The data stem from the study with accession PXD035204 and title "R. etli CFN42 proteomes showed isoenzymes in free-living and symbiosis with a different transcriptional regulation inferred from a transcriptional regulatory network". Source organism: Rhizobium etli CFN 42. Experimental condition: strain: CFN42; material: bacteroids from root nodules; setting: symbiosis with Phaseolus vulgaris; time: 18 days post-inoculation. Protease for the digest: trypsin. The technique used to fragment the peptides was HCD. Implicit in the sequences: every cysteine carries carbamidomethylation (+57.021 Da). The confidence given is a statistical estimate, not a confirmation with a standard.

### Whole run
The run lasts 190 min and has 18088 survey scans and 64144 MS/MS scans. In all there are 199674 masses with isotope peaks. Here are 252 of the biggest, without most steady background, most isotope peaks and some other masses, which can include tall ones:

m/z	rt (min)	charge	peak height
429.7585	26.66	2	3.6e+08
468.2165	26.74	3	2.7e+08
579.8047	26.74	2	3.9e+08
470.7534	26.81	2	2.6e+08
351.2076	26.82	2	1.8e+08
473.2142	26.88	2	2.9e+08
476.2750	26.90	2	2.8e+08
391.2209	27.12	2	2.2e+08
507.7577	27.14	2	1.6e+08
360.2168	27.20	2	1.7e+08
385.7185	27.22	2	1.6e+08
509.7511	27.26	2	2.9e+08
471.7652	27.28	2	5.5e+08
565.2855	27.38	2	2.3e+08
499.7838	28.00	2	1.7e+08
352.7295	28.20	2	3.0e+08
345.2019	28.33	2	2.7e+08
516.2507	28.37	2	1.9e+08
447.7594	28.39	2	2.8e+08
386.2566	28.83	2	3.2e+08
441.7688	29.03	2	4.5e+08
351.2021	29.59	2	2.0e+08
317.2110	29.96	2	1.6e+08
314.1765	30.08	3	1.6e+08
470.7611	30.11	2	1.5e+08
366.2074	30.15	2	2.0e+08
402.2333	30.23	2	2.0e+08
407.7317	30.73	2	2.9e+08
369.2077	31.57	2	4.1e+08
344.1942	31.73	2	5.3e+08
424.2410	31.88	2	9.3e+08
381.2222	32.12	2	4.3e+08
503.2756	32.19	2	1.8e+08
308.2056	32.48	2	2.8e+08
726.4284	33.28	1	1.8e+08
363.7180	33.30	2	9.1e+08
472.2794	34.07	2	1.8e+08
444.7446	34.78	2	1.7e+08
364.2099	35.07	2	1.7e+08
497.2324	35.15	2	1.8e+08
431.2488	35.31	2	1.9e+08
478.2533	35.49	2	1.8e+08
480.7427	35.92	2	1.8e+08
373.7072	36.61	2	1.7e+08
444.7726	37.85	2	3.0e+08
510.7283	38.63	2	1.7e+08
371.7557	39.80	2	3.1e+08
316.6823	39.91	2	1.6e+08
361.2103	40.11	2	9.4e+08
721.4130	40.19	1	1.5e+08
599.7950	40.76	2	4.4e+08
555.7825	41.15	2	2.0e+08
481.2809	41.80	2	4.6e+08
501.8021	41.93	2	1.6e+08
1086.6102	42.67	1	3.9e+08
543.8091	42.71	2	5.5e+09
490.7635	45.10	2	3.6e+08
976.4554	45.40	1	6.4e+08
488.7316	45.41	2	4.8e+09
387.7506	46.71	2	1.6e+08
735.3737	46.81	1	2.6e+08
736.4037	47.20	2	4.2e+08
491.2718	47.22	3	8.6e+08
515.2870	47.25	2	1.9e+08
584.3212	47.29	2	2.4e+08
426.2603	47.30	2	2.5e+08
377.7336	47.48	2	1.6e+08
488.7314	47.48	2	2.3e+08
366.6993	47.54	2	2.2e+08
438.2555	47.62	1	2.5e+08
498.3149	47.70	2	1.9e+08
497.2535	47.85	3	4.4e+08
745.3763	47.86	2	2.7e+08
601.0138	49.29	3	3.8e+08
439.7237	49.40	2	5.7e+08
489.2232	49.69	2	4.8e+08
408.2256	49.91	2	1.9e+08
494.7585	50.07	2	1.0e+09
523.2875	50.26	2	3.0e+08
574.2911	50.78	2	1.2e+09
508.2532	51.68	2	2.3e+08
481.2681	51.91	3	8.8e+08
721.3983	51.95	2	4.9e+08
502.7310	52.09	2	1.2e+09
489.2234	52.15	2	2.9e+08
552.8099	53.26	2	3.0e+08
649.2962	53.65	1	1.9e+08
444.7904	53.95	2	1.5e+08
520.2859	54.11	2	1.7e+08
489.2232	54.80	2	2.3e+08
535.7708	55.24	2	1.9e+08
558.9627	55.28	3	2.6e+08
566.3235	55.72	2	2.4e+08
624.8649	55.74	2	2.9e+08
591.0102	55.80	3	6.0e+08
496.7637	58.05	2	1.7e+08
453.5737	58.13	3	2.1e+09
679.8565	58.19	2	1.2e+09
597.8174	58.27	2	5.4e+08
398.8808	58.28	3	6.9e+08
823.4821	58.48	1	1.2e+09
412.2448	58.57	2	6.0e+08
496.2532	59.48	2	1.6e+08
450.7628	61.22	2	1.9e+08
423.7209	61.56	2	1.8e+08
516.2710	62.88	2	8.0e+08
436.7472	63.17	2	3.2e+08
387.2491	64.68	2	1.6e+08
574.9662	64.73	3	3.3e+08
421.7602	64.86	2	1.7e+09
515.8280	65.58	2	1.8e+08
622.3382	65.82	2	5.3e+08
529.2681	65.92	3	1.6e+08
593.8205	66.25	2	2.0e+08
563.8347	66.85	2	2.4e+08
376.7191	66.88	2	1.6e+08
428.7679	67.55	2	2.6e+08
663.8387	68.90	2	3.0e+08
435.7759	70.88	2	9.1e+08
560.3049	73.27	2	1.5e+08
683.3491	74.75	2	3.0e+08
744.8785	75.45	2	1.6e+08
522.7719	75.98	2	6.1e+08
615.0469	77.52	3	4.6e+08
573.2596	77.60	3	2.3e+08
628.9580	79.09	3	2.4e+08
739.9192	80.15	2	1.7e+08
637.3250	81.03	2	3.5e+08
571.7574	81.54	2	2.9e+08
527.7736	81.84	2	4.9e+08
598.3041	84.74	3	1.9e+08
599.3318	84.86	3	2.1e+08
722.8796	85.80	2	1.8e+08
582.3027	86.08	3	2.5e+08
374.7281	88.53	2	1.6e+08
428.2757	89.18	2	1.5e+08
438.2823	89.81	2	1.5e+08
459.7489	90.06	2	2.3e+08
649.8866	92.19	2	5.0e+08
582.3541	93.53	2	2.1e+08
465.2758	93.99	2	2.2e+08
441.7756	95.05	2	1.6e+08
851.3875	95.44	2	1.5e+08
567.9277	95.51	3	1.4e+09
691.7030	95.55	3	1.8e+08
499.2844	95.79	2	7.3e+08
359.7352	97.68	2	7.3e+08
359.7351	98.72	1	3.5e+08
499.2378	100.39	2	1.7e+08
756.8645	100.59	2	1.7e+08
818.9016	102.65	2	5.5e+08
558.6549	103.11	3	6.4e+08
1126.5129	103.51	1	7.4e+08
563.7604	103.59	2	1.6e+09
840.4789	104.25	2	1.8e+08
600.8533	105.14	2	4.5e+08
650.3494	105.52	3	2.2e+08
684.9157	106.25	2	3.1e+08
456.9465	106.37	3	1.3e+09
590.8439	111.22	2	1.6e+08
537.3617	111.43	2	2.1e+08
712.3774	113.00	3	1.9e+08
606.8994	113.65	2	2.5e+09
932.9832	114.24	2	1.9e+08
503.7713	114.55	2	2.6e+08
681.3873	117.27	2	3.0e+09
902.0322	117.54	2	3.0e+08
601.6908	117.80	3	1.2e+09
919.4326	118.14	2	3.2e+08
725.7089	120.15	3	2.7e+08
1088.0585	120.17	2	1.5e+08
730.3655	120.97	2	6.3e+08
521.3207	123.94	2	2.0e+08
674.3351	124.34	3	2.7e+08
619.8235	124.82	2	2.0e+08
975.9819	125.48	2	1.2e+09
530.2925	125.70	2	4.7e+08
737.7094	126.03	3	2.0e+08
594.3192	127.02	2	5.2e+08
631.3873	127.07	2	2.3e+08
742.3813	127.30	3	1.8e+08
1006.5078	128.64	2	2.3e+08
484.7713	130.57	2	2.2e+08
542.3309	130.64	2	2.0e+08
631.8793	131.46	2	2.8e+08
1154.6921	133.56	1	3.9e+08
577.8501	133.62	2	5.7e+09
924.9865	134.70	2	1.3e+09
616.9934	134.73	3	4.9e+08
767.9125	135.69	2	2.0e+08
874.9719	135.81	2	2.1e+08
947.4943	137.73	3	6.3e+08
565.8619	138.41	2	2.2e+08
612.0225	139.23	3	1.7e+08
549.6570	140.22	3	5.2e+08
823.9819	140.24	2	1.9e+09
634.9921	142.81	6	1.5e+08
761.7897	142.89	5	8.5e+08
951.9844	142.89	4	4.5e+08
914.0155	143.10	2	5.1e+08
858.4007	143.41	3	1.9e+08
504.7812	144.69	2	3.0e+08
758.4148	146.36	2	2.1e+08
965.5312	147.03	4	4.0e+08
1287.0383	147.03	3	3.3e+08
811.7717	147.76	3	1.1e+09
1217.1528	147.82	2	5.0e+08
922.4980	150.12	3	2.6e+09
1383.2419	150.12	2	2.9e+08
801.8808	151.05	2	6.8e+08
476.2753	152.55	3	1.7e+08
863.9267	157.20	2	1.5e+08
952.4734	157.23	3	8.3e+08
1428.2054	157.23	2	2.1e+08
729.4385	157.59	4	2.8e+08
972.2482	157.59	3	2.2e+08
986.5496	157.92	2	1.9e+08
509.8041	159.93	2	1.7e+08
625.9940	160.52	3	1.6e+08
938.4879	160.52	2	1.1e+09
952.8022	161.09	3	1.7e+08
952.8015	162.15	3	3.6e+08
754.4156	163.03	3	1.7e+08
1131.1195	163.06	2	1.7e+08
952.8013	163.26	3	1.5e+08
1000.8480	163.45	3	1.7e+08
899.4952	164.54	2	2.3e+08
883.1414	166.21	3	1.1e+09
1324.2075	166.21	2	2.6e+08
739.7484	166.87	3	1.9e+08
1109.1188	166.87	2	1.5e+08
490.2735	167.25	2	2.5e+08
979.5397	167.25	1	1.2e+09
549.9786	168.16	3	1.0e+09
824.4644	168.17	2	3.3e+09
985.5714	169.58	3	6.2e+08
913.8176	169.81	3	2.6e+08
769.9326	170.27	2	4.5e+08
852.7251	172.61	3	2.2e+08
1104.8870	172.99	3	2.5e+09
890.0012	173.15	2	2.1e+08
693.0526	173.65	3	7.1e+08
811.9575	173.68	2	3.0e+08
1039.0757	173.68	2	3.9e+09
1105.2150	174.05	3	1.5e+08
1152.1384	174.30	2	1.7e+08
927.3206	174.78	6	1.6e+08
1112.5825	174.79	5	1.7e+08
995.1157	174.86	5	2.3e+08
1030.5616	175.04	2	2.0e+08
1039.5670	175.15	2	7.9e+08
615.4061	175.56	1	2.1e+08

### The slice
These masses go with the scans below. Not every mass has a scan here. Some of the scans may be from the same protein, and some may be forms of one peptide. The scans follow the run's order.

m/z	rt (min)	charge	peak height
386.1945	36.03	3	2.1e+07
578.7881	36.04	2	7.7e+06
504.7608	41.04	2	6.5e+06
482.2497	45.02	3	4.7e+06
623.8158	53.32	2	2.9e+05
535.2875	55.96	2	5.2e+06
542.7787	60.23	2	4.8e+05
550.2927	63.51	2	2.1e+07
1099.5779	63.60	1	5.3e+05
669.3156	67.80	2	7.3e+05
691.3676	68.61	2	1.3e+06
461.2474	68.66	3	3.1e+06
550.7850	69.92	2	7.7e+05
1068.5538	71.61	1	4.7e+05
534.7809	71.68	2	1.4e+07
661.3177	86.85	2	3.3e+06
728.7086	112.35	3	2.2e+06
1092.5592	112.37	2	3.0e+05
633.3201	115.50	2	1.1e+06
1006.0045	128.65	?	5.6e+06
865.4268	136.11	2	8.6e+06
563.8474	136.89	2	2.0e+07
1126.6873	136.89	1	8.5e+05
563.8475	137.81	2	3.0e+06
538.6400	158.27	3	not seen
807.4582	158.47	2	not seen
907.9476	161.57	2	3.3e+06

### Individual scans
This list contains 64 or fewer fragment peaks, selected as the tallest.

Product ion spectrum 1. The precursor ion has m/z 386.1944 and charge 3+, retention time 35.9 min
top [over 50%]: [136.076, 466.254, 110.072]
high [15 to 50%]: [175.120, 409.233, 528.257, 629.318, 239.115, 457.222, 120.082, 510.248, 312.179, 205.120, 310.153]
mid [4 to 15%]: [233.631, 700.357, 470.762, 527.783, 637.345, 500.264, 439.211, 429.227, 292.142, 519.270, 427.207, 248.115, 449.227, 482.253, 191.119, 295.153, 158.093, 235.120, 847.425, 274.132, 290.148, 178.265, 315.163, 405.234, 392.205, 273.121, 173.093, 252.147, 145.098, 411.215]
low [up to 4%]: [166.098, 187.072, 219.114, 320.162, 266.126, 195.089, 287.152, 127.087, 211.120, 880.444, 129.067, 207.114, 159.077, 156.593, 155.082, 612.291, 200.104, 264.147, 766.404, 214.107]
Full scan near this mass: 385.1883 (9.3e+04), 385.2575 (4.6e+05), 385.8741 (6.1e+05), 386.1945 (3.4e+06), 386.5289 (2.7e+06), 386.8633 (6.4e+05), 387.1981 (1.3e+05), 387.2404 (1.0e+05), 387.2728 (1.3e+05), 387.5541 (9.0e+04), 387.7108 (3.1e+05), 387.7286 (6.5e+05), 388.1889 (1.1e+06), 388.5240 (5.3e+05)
Matched peaks:
| m/z | ion |
|---|---|
| 175.120 | y1 |
| 312.179 | y2 |
| 156.593 | y2++ |
| 409.233 | y3 |
| 205.120 | y3++ |
| 466.254 | y4 |
| 233.631 | y4++ |
| 629.318 | y5 |
| 315.163 | y5++ |
| 700.357 | y6 |
| 847.425 | y7 |
| 239.115 | b2 |
| 310.153 | b3 |
| 457.222 | b4 |
| 528.257 | b5 |
| 158.093 | y1-NH3 |
| 295.153 | y2-NH3 |
| 392.205 | y3-NH3 |
| 449.227 | y4-NH3 |
| 612.291 | y5-NH3 |
| 292.142 | b3-H2O |
| 439.211 | b4-H2O |
| 510.248 | b5-H2O |
| 211.120 | a2 |
| 429.227 | a4 |
| 500.264 | a5 |
| 127.087 | internal GP-CO |
| 145.098 | internal TA-CO |
| 155.082 | internal GP |
| 173.093 | internal TA |
| 191.119 | internal AF-CO |
| 219.114 | internal AF |
| 235.120 | internal PH |
| 320.162 | internal TAF |
| 110.072 | H immonium |
| 120.082 | F immonium |
| 136.076 | Y immonium |
Likeliest peptide: HTAFAYGPHR
Confidence: 99%
Source protein: Cytochrome P450 monooxygenase protein (RHE_PD00215, Q8KLB1)

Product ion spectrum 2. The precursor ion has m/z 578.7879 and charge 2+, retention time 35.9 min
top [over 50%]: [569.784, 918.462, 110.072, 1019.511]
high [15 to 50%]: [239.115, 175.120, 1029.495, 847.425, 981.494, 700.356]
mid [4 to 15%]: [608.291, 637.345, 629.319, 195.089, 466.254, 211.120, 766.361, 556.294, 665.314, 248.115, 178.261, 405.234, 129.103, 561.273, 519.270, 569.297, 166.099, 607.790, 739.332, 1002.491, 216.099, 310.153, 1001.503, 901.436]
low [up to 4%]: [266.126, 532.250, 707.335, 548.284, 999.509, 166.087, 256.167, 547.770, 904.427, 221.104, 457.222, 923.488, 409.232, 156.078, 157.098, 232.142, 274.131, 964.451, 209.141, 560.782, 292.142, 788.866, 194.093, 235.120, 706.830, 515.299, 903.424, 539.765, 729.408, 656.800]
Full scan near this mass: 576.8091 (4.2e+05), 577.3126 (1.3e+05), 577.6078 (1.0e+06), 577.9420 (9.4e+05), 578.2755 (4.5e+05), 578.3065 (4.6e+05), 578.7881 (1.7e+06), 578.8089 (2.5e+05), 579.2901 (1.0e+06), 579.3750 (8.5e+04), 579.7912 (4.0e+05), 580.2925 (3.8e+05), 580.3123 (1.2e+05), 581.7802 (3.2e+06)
The same neutral mass as scan 1, in a different charge state and at about the same time. Shared peaks include that scan's b3, b4, y1, y3, y4, y5, y6 and y7.
Matched peaks:
| m/z | ion |
|---|---|
| 175.120 | y1 |
| 409.232 | y3 |
| 466.254 | y4 |
| 629.319 | y5 |
| 700.356 | y6 |
| 847.425 | y7 |
| 918.462 | y8 |
| 1019.511 | y9 |
| 239.115 | b2 |
| 310.153 | b3 |
| 457.222 | b4 |
| 901.436 | y8-NH3 |
| 1001.503 | y9-H2O |
| 1002.491 | y9-NH3 |
| 221.104 | b2-H2O |
| 292.142 | b3-H2O |
| 964.451 | b9-H2O |
| 211.120 | a2 |
| 569.784 | prec-H2O++ |
| 235.120 | internal PH |
| 110.072 | H immonium |
Likeliest peptide: HTAFAYGPHR
Confidence: 99%
Source protein: Cytochrome P450 monooxygenase protein (RHE_PD00215, Q8KLB1)
Another precursor seems to contribute: GVVM(ox)NPVDHPHGGGEGR (3+, m/z 577.61): b2 157.098, y2 232.142, b3 256.167, y6 532.250, y8 766.361, y9 903.424

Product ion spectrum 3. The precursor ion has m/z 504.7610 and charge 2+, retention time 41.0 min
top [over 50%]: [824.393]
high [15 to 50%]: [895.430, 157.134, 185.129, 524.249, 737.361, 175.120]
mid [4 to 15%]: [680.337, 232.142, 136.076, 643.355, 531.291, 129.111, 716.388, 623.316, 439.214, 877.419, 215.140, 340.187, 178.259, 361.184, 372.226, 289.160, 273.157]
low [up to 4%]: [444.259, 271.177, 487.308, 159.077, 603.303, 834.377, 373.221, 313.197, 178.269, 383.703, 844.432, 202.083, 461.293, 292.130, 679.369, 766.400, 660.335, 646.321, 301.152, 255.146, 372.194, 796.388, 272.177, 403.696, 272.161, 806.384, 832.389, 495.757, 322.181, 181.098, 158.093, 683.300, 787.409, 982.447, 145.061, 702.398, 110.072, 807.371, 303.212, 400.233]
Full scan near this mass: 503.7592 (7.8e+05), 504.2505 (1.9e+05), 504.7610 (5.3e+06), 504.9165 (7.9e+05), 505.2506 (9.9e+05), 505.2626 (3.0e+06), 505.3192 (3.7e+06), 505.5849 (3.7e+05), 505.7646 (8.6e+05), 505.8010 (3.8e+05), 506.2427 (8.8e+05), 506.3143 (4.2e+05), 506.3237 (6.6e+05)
Matched peaks:
| m/z | ion |
|---|---|
| 175.120 | y1 |
| 232.142 | y2 |
| 361.184 | y3 |
| 524.249 | y4 |
| 623.316 | y5 |
| 680.337 | y6 |
| 737.361 | y7 |
| 824.393 | y8 |
| 895.430 | y9 |
| 185.129 | b2 |
| 272.161 | b3 |
| 158.093 | y1-NH3 |
| 806.384 | y8-H2O |
| 807.371 | y8-NH3 |
| 403.696 | y8-H2O++ |
| 877.419 | y9-H2O |
| 439.214 | y9-H2O++ |
| 157.134 | a2 |
| 495.757 | prec-H2O++ |
| 145.061 | internal SG |
| 159.077 | internal AS |
| 202.083 | internal SGG |
| 301.152 | internal SGGV |
| 136.076 | Y immonium |
Likeliest peptide: IASGGVYEGR
Confidence: 99%
Source protein: Hypothetical conserved protein (RHE_CH00232, Q2KDN0)

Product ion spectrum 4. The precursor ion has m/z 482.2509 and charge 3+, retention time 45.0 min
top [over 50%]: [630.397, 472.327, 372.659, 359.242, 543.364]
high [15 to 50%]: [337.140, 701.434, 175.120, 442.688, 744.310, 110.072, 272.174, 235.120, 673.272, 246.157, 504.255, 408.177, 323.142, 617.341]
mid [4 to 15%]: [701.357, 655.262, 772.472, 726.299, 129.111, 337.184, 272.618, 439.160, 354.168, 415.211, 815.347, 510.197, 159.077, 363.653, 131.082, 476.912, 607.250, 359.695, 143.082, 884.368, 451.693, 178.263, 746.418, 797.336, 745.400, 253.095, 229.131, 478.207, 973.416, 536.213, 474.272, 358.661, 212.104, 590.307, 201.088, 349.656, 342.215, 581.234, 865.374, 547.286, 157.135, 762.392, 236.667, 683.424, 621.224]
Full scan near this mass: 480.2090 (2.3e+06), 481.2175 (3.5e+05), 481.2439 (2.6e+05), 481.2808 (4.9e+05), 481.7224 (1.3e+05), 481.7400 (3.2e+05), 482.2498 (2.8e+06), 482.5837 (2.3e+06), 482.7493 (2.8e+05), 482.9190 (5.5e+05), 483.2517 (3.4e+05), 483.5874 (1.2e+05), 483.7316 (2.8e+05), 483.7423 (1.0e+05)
Matched peaks:
| m/z | ion |
|---|---|
| 175.120 | y1 |
| 246.157 | y2 |
| 359.242 | y3 |
| 472.327 | y4 |
| 236.667 | y4++ |
| 543.364 | y5 |
| 630.397 | y6 |
| 701.434 | y7 |
| 772.472 | y8 |
| 235.120 | b2 |
| 272.618 | b5++ |
| 673.272 | b6 |
| 337.140 | b6++ |
| 744.310 | b7 |
| 372.659 | b7++ |
| 815.347 | b8 |
| 408.177 | b8++ |
| 451.693 | b9++ |
| 973.416 | b10 |
| 229.131 | y2-NH3 |
| 342.215 | y3-NH3 |
| 683.424 | y7-H2O |
| 354.168 | b3-H2O |
| 655.262 | b6-H2O |
| 726.299 | b7-H2O |
| 363.653 | b7-H2O++ |
| 797.336 | b8-H2O |
| 884.368 | b9-H2O |
| 442.688 | b9-H2O++ |
| 478.207 | b10-H2O++ |
| 131.082 | internal AS-CO |
| 143.082 | internal AA |
| 159.077 | internal AS |
| 201.088 | internal EA |
| 253.095 | internal HD |
| 439.160 | internal HDGE |
| 536.213 | internal PHDGE |
| 607.250 | internal PHDGEA |
| 110.072 | H immonium |
Likeliest peptide: HPHDGEAASALIAR
Confidence: 99%
Source protein: Hydrolase protein (RHE_PB00109, Q2K238)

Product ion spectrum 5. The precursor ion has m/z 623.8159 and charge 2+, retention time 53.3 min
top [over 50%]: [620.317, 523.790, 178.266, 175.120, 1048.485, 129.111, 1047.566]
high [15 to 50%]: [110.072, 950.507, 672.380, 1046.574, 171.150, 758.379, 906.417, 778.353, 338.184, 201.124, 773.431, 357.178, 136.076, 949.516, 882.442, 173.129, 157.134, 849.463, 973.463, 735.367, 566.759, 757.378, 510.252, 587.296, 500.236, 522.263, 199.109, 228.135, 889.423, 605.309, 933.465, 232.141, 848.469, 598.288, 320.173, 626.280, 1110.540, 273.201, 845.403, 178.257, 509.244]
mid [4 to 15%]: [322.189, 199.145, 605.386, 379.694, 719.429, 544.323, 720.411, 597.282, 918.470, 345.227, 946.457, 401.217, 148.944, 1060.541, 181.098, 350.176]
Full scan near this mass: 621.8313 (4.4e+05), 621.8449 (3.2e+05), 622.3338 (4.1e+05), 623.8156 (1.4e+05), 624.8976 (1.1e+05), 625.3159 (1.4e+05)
Matched peaks:
| m/z | ion |
|---|---|
| 175.120 | y1 |
| 232.141 | y2 |
| 345.227 | y3 |
| 544.323 | y5 |
| 672.380 | y7 |
| 773.431 | y8 |
| 933.465 | y9 |
| 1048.485 | y10 |
| 199.145 | b2 |
| 171.150 | a2 |
Likeliest peptide: VVDCTGAAQIGR
Confidence: 99%
Source protein: Putative thiamine biosynthesis oxidoreductase ThiO (thiO, O34292)

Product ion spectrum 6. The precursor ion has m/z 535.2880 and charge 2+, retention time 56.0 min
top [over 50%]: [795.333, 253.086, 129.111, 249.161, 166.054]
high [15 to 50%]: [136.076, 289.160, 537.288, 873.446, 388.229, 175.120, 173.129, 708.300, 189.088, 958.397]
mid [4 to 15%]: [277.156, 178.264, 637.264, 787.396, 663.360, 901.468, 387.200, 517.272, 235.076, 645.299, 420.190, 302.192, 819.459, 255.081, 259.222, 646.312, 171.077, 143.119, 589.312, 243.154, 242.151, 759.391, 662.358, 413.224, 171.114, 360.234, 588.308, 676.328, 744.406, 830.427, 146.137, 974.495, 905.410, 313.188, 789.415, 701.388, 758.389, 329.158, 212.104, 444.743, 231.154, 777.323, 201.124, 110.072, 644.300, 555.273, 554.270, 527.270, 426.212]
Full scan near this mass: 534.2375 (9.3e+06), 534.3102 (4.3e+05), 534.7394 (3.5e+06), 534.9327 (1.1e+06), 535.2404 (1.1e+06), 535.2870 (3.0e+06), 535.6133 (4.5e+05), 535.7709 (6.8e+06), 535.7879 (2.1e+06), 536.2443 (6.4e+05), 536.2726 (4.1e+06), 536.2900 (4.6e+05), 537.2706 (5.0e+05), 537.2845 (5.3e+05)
Matched peaks:
| m/z | ion |
|---|---|
| 175.120 | y1 |
| 387.200 | y3 |
| 644.300 | y6 |
| 171.114 | b2 |
| 242.151 | b3 |
| 313.188 | b4 |
| 143.119 | a2 |
Likeliest peptide: AVAAIAADPDR
Confidence: 90%
Source protein: Probable oxidoreductase protein (RHE_CH01264, Q2KAR7)

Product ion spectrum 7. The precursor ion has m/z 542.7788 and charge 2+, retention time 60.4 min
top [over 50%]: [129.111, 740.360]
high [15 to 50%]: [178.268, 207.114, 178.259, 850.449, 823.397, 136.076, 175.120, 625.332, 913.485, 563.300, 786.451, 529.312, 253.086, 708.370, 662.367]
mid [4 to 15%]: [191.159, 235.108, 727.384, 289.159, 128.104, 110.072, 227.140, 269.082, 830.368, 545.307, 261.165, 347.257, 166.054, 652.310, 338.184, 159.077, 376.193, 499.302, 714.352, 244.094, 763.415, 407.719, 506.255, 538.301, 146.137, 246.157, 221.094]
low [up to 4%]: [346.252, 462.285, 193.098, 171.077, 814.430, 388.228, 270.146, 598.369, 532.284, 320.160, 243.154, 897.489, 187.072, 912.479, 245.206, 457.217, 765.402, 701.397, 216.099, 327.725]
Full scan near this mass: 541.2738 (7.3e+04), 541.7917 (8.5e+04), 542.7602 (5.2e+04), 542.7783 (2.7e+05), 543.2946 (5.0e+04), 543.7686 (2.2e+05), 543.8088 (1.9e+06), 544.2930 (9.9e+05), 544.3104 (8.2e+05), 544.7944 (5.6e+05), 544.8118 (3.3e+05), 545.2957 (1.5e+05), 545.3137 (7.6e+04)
Matched peaks:
| m/z | ion |
|---|---|
| 175.120 | y1 |
| 563.300 | y4 |
| 662.367 | y5 |
| 763.415 | y6 |
| 850.449 | y7 |
| 235.108 | b2 |
| 499.302 | y4-CH4SO |
| 598.369 | y5-CH4SO |
| 786.451 | y7-CH4SO |
| 207.114 | a2 |
| 136.076 | Y immonium |
Likeliest peptide: AYSTVQM(ox)IR
Confidence: 99%
Source protein: Cytochrome P450 monooxygenase protein (RHE_PD00215, Q8KLB1)

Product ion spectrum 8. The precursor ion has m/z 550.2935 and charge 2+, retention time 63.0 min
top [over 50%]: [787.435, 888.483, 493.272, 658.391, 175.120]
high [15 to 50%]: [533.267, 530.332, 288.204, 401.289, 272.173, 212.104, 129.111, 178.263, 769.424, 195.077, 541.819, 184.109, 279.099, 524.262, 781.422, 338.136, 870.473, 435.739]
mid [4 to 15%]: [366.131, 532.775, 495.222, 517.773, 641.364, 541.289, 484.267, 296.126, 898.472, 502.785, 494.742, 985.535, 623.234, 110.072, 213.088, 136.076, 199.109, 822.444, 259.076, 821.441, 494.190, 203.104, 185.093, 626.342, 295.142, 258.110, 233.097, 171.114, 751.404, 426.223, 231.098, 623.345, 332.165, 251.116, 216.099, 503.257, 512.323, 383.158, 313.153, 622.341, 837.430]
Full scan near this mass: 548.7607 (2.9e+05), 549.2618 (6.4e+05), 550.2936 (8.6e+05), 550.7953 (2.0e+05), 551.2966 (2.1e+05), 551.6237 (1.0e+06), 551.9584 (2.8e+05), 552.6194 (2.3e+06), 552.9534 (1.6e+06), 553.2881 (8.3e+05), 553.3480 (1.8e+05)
Matched peaks:
| m/z | ion |
|---|---|
| 175.120 | y1 |
| 288.204 | y2 |
| 401.289 | y3 |
| 530.332 | y4 |
| 658.391 | y5 |
| 787.435 | y6 |
| 888.483 | y7 |
| 985.535 | y8 |
| 493.272 | y8++ |
| 212.104 | b2 |
| 313.153 | b3 |
| 512.323 | y4-H2O |
| 641.364 | y5-NH3 |
| 769.424 | y6-H2O |
| 870.473 | y7-H2O |
| 435.739 | y7-H2O++ |
| 484.267 | y8-H2O++ |
| 195.077 | b2-NH3 |
| 295.142 | b3-H2O |
| 296.126 | b3-NH3 |
| 184.109 | a2 |
| 541.289 | prec-H2O++ |
| 171.114 | internal PT-CO |
| 199.109 | internal PT |
| 203.104 | internal TE-CO |
| 213.088 | internal TE-H2O |
| 231.098 | internal TE |
| 258.110 | internal EQ |
Likeliest peptide: NPTEQELLR
Confidence: 99%
Source protein: Cytochrome P450 monooxygenase protein (RHE_PD00215, Q8KLB1)

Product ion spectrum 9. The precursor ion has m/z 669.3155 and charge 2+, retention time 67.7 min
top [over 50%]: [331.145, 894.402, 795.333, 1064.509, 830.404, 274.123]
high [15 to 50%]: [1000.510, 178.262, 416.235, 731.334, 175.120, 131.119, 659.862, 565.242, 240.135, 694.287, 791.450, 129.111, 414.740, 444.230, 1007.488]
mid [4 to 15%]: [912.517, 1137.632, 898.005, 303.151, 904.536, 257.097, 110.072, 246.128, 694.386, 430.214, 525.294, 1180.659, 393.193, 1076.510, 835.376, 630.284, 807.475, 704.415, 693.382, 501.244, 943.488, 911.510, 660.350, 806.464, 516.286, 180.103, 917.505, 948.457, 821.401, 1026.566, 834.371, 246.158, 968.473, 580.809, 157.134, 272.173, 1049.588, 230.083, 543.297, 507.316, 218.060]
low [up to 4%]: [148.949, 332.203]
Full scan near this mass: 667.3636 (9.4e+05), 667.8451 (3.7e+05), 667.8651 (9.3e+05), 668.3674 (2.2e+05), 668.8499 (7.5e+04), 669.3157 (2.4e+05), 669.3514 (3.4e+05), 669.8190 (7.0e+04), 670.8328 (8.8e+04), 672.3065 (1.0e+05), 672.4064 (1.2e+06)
Matched peaks:
| m/z | ion |
|---|---|
| 175.120 | y1 |
| 246.158 | y2 |
| 393.193 | y3 |
| 565.242 | y5 |
| 694.287 | y6 |
| 795.333 | y7 |
| 894.402 | y8 |
| 1007.488 | y9 |
| 1064.509 | y10 |
| 274.123 | b2 |
| 331.145 | b3 |
| 444.230 | b4 |
| 543.297 | b5 |
| 830.404 | b8 |
| 501.244 | y5-CH4SO |
| 630.284 | y6-CH4SO |
| 731.334 | y7-CH4SO |
| 943.488 | y9-CH4SO |
| 1000.510 | y10-CH4SO |
| 246.128 | a2 |
| 303.151 | a3 |
| 416.235 | a4 |
| 218.060 | internal CG |
| 430.214 | internal CGIV |
Likeliest peptide: LCGIVTEGDM(ox)AR
Confidence: 99%
Source protein: Polysialic acid capsule expression protein (kpsF, Q2K4C1)

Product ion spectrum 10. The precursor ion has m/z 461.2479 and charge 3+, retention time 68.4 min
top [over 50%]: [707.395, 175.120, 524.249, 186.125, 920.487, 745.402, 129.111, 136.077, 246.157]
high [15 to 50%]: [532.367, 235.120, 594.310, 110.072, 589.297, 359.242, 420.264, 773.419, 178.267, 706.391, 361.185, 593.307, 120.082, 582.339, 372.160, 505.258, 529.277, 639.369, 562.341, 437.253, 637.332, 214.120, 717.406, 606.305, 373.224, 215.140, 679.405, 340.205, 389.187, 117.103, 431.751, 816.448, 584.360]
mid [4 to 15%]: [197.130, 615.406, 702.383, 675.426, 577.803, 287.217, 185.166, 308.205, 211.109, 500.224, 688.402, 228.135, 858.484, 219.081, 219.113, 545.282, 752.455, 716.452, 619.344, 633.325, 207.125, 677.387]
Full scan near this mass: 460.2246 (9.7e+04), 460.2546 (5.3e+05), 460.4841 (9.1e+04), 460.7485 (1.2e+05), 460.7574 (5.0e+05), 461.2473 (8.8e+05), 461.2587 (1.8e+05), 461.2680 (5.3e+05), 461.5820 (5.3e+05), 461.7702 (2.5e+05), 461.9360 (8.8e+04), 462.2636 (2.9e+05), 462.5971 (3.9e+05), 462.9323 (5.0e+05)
Matched peaks:
| m/z | ion |
|---|---|
| 175.120 | y1 |
| 373.224 | y3 |
| 589.297 | y5 |
| 702.383 | y6 |
| 773.419 | y7 |
| 920.487 | y8 |
| 529.277 | y9++ |
| 577.803 | y10++ |
| 228.135 | b2 |
| 505.258 | b9++ |
| 633.325 | y11-NH3++ |
| 211.109 | b2-NH3 |
| 110.072 | H immonium |
| 120.082 | F immonium |
Likeliest peptide: VQPHFAISETPR
Confidence: 99%
Source protein: Probable oxidoreductase protein (RHE_CH01264, Q2KAR7)

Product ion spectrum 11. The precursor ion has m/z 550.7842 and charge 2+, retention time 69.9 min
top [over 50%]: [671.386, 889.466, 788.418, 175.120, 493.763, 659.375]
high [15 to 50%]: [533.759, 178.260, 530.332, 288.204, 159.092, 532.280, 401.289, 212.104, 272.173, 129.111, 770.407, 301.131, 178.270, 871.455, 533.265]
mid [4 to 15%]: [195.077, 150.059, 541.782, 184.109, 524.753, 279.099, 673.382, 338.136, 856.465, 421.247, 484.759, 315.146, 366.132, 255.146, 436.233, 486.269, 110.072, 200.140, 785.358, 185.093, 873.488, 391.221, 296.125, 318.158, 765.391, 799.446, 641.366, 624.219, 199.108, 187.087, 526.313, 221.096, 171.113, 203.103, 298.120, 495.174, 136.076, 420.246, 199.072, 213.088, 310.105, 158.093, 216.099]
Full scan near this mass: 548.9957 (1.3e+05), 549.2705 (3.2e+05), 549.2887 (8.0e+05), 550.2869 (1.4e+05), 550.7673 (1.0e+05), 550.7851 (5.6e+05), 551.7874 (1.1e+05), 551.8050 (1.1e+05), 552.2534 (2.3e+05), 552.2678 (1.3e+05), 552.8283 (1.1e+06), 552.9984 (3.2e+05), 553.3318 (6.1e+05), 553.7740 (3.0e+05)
Against scan 8, the neutral mass is about 0.98 Da heavier. The peaks in common include scan 8's b2, y1, y2, y3 and y4. Shifted by that mass, divided by the ion's charge: that scan's y5 to 659.375, y6 to 788.418, y7 to 889.466, y8++ to 493.763.
Matched peaks:
| m/z | ion |
|---|---|
| 175.120 | y1 |
| 288.204 | y2 |
| 401.289 | y3 |
| 530.332 | y4 |
| 659.375 | y5 |
| 788.418 | y6 |
| 889.466 | y7 |
| 493.763 | y8++ |
| 212.104 | b2 |
| 158.093 | y1-NH3 |
| 641.366 | y5-H2O |
| 770.407 | y6-H2O |
| 871.455 | y7-H2O |
| 436.233 | y7-H2O++ |
| 484.759 | y8-H2O++ |
| 195.077 | b2-NH3 |
| 296.125 | b3-NH3 |
| 184.109 | a2 |
| 541.782 | prec-H2O++ |
| 171.113 | internal PT-CO |
| 199.108 | internal PT |
Likeliest peptide: NPTEQ(deam)ELLR
Confidence: 99%
Source protein: Cytochrome P450 monooxygenase protein (RHE_PD00215, Q8KLB1)

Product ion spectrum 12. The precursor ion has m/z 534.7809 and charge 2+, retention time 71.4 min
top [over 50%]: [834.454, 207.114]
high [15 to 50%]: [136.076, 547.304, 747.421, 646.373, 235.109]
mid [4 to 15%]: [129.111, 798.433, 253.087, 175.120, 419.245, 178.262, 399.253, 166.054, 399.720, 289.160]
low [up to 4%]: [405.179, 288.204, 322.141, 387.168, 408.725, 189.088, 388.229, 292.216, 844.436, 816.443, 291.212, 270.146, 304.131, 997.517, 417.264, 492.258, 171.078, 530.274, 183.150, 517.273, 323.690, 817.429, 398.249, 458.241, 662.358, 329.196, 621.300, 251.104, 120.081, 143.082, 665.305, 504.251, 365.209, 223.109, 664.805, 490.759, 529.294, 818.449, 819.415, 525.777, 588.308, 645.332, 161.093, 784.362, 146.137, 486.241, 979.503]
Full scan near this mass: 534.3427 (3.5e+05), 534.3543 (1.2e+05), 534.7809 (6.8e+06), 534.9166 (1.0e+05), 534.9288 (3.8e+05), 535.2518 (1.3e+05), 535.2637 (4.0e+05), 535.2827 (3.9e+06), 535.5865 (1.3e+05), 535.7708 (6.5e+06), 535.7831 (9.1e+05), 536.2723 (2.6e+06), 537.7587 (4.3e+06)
Compared with scan 7, this peptide measures about 16.00 Da lighter. Recurring here: that scan's b2 and y1. Shifted by that mass: scan 7's y4 to 547.304, y5 to 646.373, y6 to 747.421, y7 to 834.454.
Matched peaks:
| m/z | ion |
|---|---|
| 175.120 | y1 |
| 288.204 | y2 |
| 419.245 | y3 |
| 547.304 | y4 |
| 646.373 | y5 |
| 323.690 | y5++ |
| 747.421 | y6 |
| 834.454 | y7 |
| 997.517 | y8 |
| 235.109 | b2 |
| 322.141 | b3 |
| 529.294 | y4-H2O |
| 530.274 | y4-NH3 |
| 365.209 | y6-H2O++ |
| 816.443 | y7-H2O |
| 817.429 | y7-NH3 |
| 408.725 | y7-H2O++ |
| 979.503 | y8-H2O |
| 304.131 | b3-H2O |
| 405.179 | b4-H2O |
| 504.251 | b5-H2O |
| 207.114 | a2 |
| 525.777 | prec-H2O++ |
| 161.093 | internal ST-CO |
| 171.078 | internal ST-H2O |
| 189.088 | internal ST |
| 223.109 | internal YS-CO |
| 251.104 | internal YS |
| 136.076 | Y immonium |
Likeliest peptide: AYSTVQMIR
Confidence: 99%
Source protein: Cytochrome P450 monooxygenase protein (RHE_PD00215, Q8KLB1)

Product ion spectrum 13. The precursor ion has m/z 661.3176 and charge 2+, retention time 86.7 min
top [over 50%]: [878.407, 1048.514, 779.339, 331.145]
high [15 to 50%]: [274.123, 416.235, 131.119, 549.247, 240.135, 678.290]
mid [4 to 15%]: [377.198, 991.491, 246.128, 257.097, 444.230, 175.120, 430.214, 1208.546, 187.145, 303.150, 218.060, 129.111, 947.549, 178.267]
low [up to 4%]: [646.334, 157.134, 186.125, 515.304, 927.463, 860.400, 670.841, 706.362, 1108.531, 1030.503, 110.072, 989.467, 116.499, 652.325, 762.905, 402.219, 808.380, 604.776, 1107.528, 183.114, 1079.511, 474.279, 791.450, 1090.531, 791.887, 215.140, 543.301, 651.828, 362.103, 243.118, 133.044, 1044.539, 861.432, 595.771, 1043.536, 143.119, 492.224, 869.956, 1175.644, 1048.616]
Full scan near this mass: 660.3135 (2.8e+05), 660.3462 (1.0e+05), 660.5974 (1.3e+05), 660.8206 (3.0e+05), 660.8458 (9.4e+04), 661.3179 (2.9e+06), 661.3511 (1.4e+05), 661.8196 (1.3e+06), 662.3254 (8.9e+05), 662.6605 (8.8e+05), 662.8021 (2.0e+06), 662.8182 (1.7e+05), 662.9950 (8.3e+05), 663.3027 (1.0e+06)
Compared with scan 9, this peptide measures about 16.00 Da lighter. The peaks in common include scan 9's b2, b3, b4, b5 and y1. Shifted by that mass: that scan's y3 to 377.198, y5 to 549.247, y6 to 678.290, y7 to 779.339, y8 to 878.407.
Matched peaks:
| m/z | ion |
|---|---|
| 175.120 | y1 |
| 377.198 | y3 |
| 492.224 | y4 |
| 549.247 | y5 |
| 678.290 | y6 |
| 779.339 | y7 |
| 878.407 | y8 |
| 991.491 | y9 |
| 1048.514 | y10 |
| 1208.546 | y11 |
| 604.776 | y11++ |
| 274.123 | b2 |
| 331.145 | b3 |
| 444.230 | b4 |
| 543.301 | b5 |
| 860.400 | y8-H2O |
| 1030.503 | y10-H2O |
| 595.771 | y11-H2O++ |
| 246.128 | a2 |
| 303.150 | a3 |
| 416.235 | a4 |
| 515.304 | a5 |
| 218.060 | internal CG |
| 430.214 | internal CGIV |
| 133.044 | C(cam) immonium |
Likeliest peptide: LCGIVTEGDMAR
Confidence: 99%
Source protein: Polysialic acid capsule expression protein (kpsF, Q2K4C1)

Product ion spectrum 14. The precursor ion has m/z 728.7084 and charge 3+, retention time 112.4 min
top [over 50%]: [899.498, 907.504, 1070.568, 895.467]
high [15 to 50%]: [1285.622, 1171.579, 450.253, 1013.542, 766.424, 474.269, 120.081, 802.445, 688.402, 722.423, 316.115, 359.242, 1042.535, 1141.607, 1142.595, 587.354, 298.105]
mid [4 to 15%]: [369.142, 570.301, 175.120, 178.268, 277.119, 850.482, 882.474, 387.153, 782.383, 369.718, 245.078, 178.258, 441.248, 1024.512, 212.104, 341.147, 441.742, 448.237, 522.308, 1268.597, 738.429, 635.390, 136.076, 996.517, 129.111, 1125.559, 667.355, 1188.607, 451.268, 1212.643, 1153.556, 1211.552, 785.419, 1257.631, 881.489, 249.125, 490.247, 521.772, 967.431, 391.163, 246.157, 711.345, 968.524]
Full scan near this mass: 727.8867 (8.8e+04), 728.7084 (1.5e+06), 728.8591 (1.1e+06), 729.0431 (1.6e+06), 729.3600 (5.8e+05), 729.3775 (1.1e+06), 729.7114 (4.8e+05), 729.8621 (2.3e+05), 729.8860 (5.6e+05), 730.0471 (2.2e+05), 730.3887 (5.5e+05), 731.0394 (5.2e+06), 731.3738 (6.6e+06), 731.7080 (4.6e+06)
Matched peaks:
| m/z | ion |
|---|---|
| 175.120 | y1 |
| 246.157 | y2 |
| 359.242 | y3 |
| 474.269 | y4 |
| 587.354 | y5 |
| 688.402 | y6 |
| 802.445 | y7 |
| 899.498 | y8 |
| 450.253 | y8++ |
| 1013.542 | y9 |
| 1142.595 | y10 |
| 570.301 | b5 |
| 667.355 | b6 |
| 766.424 | b7 |
| 895.467 | b8 |
| 448.237 | b8++ |
| 1042.535 | b9 |
| 521.772 | b9++ |
| 1171.579 | b10 |
| 1285.622 | b11 |
| 785.419 | y7-NH3 |
| 881.489 | y8-H2O |
| 882.474 | y8-NH3 |
| 441.248 | y8-H2O++ |
| 441.742 | y8-NH3++ |
| 996.517 | y9-NH3 |
| 1125.559 | y10-NH3 |
| 1268.597 | b11-NH3 |
| 738.429 | a7 |
| 1257.631 | a11 |
| 212.104 | internal NP |
| 249.125 | internal EF-CO |
| 277.119 | internal EF |
| 341.147 | internal ENP |
| 391.163 | internal FEN |
| 120.081 | F immonium |
Likeliest peptide: IANRDPVEFENPNTIDLAR
Confidence: 99%
Source protein: Cytochrome P450 monooxygenase protein (RHE_PD00215, Q8KLB1)

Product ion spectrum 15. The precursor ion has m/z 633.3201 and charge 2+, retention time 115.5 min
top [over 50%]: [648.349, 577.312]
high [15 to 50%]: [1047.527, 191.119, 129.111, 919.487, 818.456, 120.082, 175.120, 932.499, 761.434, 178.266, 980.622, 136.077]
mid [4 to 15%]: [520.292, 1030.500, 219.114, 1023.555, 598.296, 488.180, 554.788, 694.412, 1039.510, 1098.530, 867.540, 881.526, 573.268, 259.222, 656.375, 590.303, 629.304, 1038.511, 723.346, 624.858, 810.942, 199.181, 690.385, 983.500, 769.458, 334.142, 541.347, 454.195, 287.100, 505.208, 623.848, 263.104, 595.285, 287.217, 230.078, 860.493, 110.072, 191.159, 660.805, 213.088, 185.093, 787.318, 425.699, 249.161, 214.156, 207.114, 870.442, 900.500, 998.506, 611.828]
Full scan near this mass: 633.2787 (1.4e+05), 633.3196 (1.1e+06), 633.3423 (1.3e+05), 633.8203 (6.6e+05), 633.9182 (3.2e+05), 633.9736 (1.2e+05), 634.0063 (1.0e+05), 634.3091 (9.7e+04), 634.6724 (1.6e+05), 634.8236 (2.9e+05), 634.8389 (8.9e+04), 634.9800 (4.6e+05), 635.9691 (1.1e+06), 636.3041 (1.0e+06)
Matched peaks:
| m/z | ion |
|---|---|
| 175.120 | y1 |
| 520.292 | y4 |
| 577.312 | y5 |
| 648.349 | y6 |
| 761.434 | y7 |
| 818.456 | y8 |
| 932.499 | y9 |
| 1047.527 | y10 |
| 219.114 | b2 |
| 334.142 | b3 |
| 505.208 | b5 |
| 1030.500 | y10-NH3 |
| 488.180 | b5-NH3 |
| 191.119 | a2 |
| 230.078 | internal DN |
| 263.104 | internal FD |
| 287.100 | internal DNG |
| 120.082 | F immonium |
Likeliest peptide: AFDNGLAGPFTR
Confidence: 99%
Source protein: Polysialic acid capsule expression protein (kpsF, Q2K4C1)

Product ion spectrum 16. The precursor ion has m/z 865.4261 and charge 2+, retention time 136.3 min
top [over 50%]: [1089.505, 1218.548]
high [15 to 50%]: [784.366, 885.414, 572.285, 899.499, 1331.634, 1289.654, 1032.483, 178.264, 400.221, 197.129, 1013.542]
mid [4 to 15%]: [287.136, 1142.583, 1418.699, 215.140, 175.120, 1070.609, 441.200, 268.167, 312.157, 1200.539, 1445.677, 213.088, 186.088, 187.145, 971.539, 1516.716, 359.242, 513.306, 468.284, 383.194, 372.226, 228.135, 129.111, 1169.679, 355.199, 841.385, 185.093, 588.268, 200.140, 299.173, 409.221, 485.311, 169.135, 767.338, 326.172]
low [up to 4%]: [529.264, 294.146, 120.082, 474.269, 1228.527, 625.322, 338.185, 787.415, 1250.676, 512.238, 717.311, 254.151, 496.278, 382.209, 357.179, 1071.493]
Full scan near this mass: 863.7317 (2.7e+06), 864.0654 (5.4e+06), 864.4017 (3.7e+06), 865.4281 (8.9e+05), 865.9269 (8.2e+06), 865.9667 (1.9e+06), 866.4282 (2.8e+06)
Compared with scan 14, this peptide measures about 454.27 Da lighter. Shared peaks include that scan's y1, y3, y4, y8, y9 and y10. Shifted by that mass: scan 14's b6 to 213.088 (b2 here), b7 to 312.157 (b3 here), b8 to 441.200 (b4 here), b9 to 588.268 (b5 here), b10 to 717.311 (b6 here).
Matched peaks:
| m/z | ion |
|---|---|
| 175.120 | y1 |
| 359.242 | y3 |
| 474.269 | y4 |
| 899.499 | y8 |
| 1013.542 | y9 |
| 1142.583 | y10 |
| 1289.654 | y11 |
| 1418.699 | y12 |
| 213.088 | b2 |
| 312.157 | b3 |
| 441.200 | b4 |
| 588.268 | b5 |
| 717.311 | b6 |
| 294.146 | b3-H2O |
| 185.093 | a2 |
| 326.172 | internal PVE |
| 120.082 | F immonium |
Likeliest peptide: DPVEFENPNTIDLAR
Confidence: 99%
Source protein: Cytochrome P450 monooxygenase protein (RHE_PD00215, Q8KLB1)

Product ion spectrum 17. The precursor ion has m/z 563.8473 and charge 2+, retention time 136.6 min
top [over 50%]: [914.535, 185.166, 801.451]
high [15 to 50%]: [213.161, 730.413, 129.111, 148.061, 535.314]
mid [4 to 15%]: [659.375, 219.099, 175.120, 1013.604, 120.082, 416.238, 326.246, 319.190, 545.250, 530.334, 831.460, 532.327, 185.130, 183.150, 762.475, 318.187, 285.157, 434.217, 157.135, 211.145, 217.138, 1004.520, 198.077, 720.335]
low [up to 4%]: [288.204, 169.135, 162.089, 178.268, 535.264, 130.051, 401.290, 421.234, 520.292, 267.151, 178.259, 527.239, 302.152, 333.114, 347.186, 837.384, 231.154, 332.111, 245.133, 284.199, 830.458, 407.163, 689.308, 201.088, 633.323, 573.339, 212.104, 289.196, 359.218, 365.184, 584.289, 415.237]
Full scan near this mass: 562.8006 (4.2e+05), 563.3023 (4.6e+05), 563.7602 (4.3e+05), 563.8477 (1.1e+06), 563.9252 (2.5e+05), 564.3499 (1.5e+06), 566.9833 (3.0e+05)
Matched peaks:
| m/z | ion |
|---|---|
| 175.120 | y1 |
| 288.204 | y2 |
| 401.290 | y3 |
| 530.334 | y4 |
| 659.375 | y5 |
| 730.413 | y6 |
| 801.451 | y7 |
| 914.535 | y8 |
| 1013.604 | y9 |
| 213.161 | b2 |
| 326.246 | b3 |
| 185.166 | a2 |
| 157.135 | internal LA-CO |
| 185.130 | internal LA |
| 201.088 | internal AE |
| 284.199 | internal VLA |
Likeliest peptide: IVLAAEELLR
Confidence: 99%
Source protein: Cytochrome P450 monooxygenase protein (RHE_PD00215, Q8KLB1)

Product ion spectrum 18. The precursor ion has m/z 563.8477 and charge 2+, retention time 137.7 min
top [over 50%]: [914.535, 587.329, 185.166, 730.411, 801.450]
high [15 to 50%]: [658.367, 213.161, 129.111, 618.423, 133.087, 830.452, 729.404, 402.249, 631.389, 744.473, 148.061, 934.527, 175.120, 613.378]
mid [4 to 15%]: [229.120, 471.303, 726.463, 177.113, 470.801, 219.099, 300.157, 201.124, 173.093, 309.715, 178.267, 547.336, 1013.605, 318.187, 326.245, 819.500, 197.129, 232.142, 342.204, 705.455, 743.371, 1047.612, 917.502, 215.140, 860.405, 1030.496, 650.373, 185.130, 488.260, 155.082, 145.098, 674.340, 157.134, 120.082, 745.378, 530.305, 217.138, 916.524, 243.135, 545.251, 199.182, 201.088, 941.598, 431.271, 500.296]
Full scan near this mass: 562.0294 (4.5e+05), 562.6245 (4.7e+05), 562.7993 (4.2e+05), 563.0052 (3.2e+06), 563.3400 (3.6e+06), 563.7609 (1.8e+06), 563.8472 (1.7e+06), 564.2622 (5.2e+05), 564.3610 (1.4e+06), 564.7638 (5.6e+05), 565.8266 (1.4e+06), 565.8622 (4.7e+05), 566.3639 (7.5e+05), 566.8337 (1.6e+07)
The same precursor as scan 17. Shared peaks include that scan's b2, b3, y1, y6, y7, y8 and y9.
Matched peaks:
| m/z | ion |
|---|---|
| 175.120 | y1 |
| 730.411 | y6 |
| 801.450 | y7 |
| 914.535 | y8 |
| 1013.605 | y9 |
| 213.161 | b2 |
| 326.245 | b3 |
| 185.166 | a2 |
Likeliest peptide: IVLAAEELLR
Confidence: 99%
Source protein: Cytochrome P450 monooxygenase protein (RHE_PD00215, Q8KLB1)

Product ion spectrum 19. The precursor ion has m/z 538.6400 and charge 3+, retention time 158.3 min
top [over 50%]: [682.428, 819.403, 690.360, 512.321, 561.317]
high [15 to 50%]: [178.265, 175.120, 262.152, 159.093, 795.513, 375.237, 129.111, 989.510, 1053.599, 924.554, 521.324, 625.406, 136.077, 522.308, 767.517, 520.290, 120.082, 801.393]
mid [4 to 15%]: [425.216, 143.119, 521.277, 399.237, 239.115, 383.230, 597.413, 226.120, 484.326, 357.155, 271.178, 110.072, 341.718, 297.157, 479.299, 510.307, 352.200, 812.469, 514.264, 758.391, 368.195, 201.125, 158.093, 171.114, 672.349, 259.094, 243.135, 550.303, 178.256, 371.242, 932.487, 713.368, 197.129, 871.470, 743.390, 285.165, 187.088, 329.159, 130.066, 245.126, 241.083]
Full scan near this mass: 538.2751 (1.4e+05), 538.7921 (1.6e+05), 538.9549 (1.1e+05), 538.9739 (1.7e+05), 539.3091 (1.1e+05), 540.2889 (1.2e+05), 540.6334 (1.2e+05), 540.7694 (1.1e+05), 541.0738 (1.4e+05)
Matched peaks:
| m/z | ion |
|---|---|
| 175.120 | y1 |
| 262.152 | y2 |
| 375.237 | y3 |
| 561.317 | y4 |
| 690.360 | y5 |
| 819.403 | y6 |
| 932.487 | y7 |
| 989.510 | y8 |
| 399.237 | b3 |
| 512.321 | b4 |
| 625.406 | b5 |
| 682.428 | b6 |
| 341.718 | b6++ |
| 795.513 | b7 |
| 924.554 | b8 |
| 1053.599 | b9 |
| 158.093 | y1-NH3 |
| 245.126 | y2-NH3 |
| 672.349 | y5-H2O |
| 801.393 | y6-H2O |
| 371.242 | a3 |
| 484.326 | a4 |
| 597.413 | a5 |
| 767.517 | a7 |
| 143.119 | internal IG-CO |
| 171.114 | internal IG |
| 201.125 | internal LS |
| 241.083 | internal EE-H2O |
| 243.135 | internal EI |
| 259.094 | internal EE |
| 159.093 | W immonium |
Likeliest peptide: REIIIGLEEWLSR
Confidence: 99%
Source protein: Cytochrome P450 monooxygenase protein (RHE_PD00215, Q8KLB1)

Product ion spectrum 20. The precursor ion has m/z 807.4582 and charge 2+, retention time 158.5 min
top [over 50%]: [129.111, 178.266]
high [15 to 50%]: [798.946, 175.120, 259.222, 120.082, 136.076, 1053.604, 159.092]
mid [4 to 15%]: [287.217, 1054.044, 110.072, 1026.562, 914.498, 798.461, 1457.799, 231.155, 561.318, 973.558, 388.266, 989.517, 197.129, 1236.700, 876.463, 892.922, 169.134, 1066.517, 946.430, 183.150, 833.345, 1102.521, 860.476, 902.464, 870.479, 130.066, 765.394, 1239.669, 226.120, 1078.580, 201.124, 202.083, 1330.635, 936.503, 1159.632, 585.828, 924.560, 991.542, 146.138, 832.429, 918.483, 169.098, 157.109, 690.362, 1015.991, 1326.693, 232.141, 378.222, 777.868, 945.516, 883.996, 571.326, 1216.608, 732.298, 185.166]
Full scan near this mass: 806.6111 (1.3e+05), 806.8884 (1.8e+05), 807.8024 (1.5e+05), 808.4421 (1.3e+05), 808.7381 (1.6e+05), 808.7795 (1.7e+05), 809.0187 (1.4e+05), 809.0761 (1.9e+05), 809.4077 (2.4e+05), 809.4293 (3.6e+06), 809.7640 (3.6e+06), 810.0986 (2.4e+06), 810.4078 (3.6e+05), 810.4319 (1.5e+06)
Same neutral mass as scan 19, at another charge and at about the same time. The peaks in common include that scan's b8, b9, y1, y4, y5 and y8.
Matched peaks:
| m/z | ion |
|---|---|
| 175.120 | y1 |
| 561.318 | y4 |
| 690.362 | y5 |
| 989.517 | y8 |
| 1457.799 | y12 |
| 924.560 | b8 |
| 1053.604 | b9 |
| 1239.669 | b10 |
| 157.109 | y1-H2O |
| 129.111 | a1 |
| 798.461 | prec-H2O++ |
| 798.946 | prec-NH3++ |
| 159.092 | W immonium |
Likeliest peptide: REIIIGLEEWLSR
Confidence: 99%
Source protein: Cytochrome P450 monooxygenase protein (RHE_PD00215, Q8KLB1)

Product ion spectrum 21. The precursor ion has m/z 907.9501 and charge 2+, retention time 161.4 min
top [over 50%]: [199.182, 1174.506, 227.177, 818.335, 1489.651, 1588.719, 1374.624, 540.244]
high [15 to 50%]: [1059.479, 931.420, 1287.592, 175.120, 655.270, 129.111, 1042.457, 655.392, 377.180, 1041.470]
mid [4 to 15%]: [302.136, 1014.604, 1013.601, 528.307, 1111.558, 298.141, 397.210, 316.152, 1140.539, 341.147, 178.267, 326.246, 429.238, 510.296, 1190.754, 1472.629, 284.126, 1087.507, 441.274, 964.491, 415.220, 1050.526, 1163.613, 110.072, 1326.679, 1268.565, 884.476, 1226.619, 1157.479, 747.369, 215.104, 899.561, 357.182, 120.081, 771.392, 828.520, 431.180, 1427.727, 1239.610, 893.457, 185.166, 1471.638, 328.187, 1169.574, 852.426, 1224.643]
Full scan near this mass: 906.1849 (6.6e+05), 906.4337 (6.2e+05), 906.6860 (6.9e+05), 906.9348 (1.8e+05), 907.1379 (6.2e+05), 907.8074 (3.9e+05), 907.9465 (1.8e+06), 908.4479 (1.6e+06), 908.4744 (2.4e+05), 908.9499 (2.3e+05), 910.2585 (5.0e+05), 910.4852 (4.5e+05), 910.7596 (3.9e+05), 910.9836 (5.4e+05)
Matched peaks:
| m/z | ion |
|---|---|
| 175.120 | y1 |
| 377.180 | y3 |
| 540.244 | y4 |
| 655.270 | y5 |
| 818.335 | y6 |
| 931.420 | y7 |
| 1059.479 | y8 |
| 1174.506 | y9 |
| 1287.592 | y10 |
| 1374.624 | y11 |
| 1489.651 | y12 |
| 1588.719 | y13 |
| 227.177 | b2 |
| 326.246 | b3 |
| 441.274 | b4 |
| 528.307 | b5 |
| 884.476 | b8 |
| 1041.470 | y8-H2O |
| 1042.457 | y8-NH3 |
| 1157.479 | y9-NH3 |
| 1471.638 | y12-H2O |
| 1472.629 | y12-NH3 |
| 510.296 | b5-H2O |
| 199.182 | a2 |
| 215.104 | internal VD |
| 284.126 | internal VDS-H2O |
| 298.141 | internal DSL-H2O |
| 302.136 | internal VDS |
| 316.152 | internal DSL |
| 328.187 | internal IVD |
| 415.220 | internal IVDS |
| 431.180 | internal DSLD |
Likeliest peptide: LIVDSLDQIYDYSDR
Confidence: 99%
Source protein: Hypothetical conserved protein (RHE_CH00232, Q2KDN0)

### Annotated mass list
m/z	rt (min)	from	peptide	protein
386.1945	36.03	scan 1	HTAFAYGPHR	Cytochrome P450 monooxygenase protein (Q8KLB1)
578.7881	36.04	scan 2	HTAFAYGPHR	Cytochrome P450 monooxygenase protein (Q8KLB1)
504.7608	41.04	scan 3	IASGGVYEGR	Hypothetical conserved protein (Q2KDN0)
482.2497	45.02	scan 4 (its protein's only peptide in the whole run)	HPHDGEAASALIAR	Hydrolase protein (Q2K238) (rests on one peptide)
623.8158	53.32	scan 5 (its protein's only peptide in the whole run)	VVDCTGAAQIGR	thiO (rests on one peptide)
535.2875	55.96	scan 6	AVAAIAADPDR	Probable oxidoreductase protein (Q2KAR7)
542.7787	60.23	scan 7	AYSTVQM(ox)IR	Cytochrome P450 monooxygenase protein (Q8KLB1)
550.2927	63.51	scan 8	NPTEQELLR	Cytochrome P450 monooxygenase protein (Q8KLB1)
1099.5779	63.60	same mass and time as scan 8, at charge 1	NPTEQELLR	Cytochrome P450 monooxygenase protein (Q8KLB1)
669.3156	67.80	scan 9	LCGIVTEGDM(ox)AR	kpsF
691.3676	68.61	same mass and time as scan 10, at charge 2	VQPHFAISETPR	Probable oxidoreductase protein (Q2KAR7)
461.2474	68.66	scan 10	VQPHFAISETPR	Probable oxidoreductase protein (Q2KAR7)
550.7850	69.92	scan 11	NPTEQ(deam)ELLR	Cytochrome P450 monooxygenase protein (Q8KLB1)
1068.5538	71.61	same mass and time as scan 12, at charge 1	AYSTVQMIR	Cytochrome P450 monooxygenase protein (Q8KLB1)
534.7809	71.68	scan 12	AYSTVQMIR	Cytochrome P450 monooxygenase protein (Q8KLB1)
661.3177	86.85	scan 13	LCGIVTEGDMAR	kpsF
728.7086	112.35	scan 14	IANRDPVEFENPNTIDLAR	Cytochrome P450 monooxygenase protein (Q8KLB1)
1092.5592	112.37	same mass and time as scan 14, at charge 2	IANRDPVEFENPNTIDLAR	Cytochrome P450 monooxygenase protein (Q8KLB1)
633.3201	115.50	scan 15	AFDNGLAGPFTR	kpsF
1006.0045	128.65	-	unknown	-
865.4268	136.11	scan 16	DPVEFENPNTIDLAR	Cytochrome P450 monooxygenase protein (Q8KLB1)
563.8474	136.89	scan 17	IVLAAEELLR	Cytochrome P450 monooxygenase protein (Q8KLB1)
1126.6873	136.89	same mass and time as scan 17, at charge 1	IVLAAEELLR	Cytochrome P450 monooxygenase protein (Q8KLB1)
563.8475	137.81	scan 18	IVLAAEELLR	Cytochrome P450 monooxygenase protein (Q8KLB1)
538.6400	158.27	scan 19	REIIIGLEEWLSR	Cytochrome P450 monooxygenase protein (Q8KLB1)
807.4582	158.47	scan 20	REIIIGLEEWLSR	Cytochrome P450 monooxygenase protein (Q8KLB1)
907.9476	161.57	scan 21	LIVDSLDQIYDYSDR	Hypothetical conserved protein (Q2KDN0)

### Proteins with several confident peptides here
- Scans 1, 2, 7, 8, 11, 12, 14, 16, 17, 18, 19 and 20: 7 peptides of Cytochrome P450 monooxygenase protein (RHE_PD00215, Q8KLB1). These scans cover residues 356-364, 370-388, 413-431, 436-445 and 454-466 of its 496 residues.
- Scans 3 and 21: 2 peptides of Hypothetical conserved protein (RHE_CH00232, Q2KDN0). These scans cover residues 194-203 and 326-340 of its 351 residues.
- Scans 6 and 10: 2 peptides of Probable oxidoreductase protein (RHE_CH01264, Q2KAR7). These scans cover residues 225-236 and 241-251 of its 300 residues.
- Scans 9, 13 and 15: 2 peptides of Polysialic acid capsule expression protein (kpsF, Q2K4C1). These scans cover residues 34-45 and 253-264 of its 331 residues.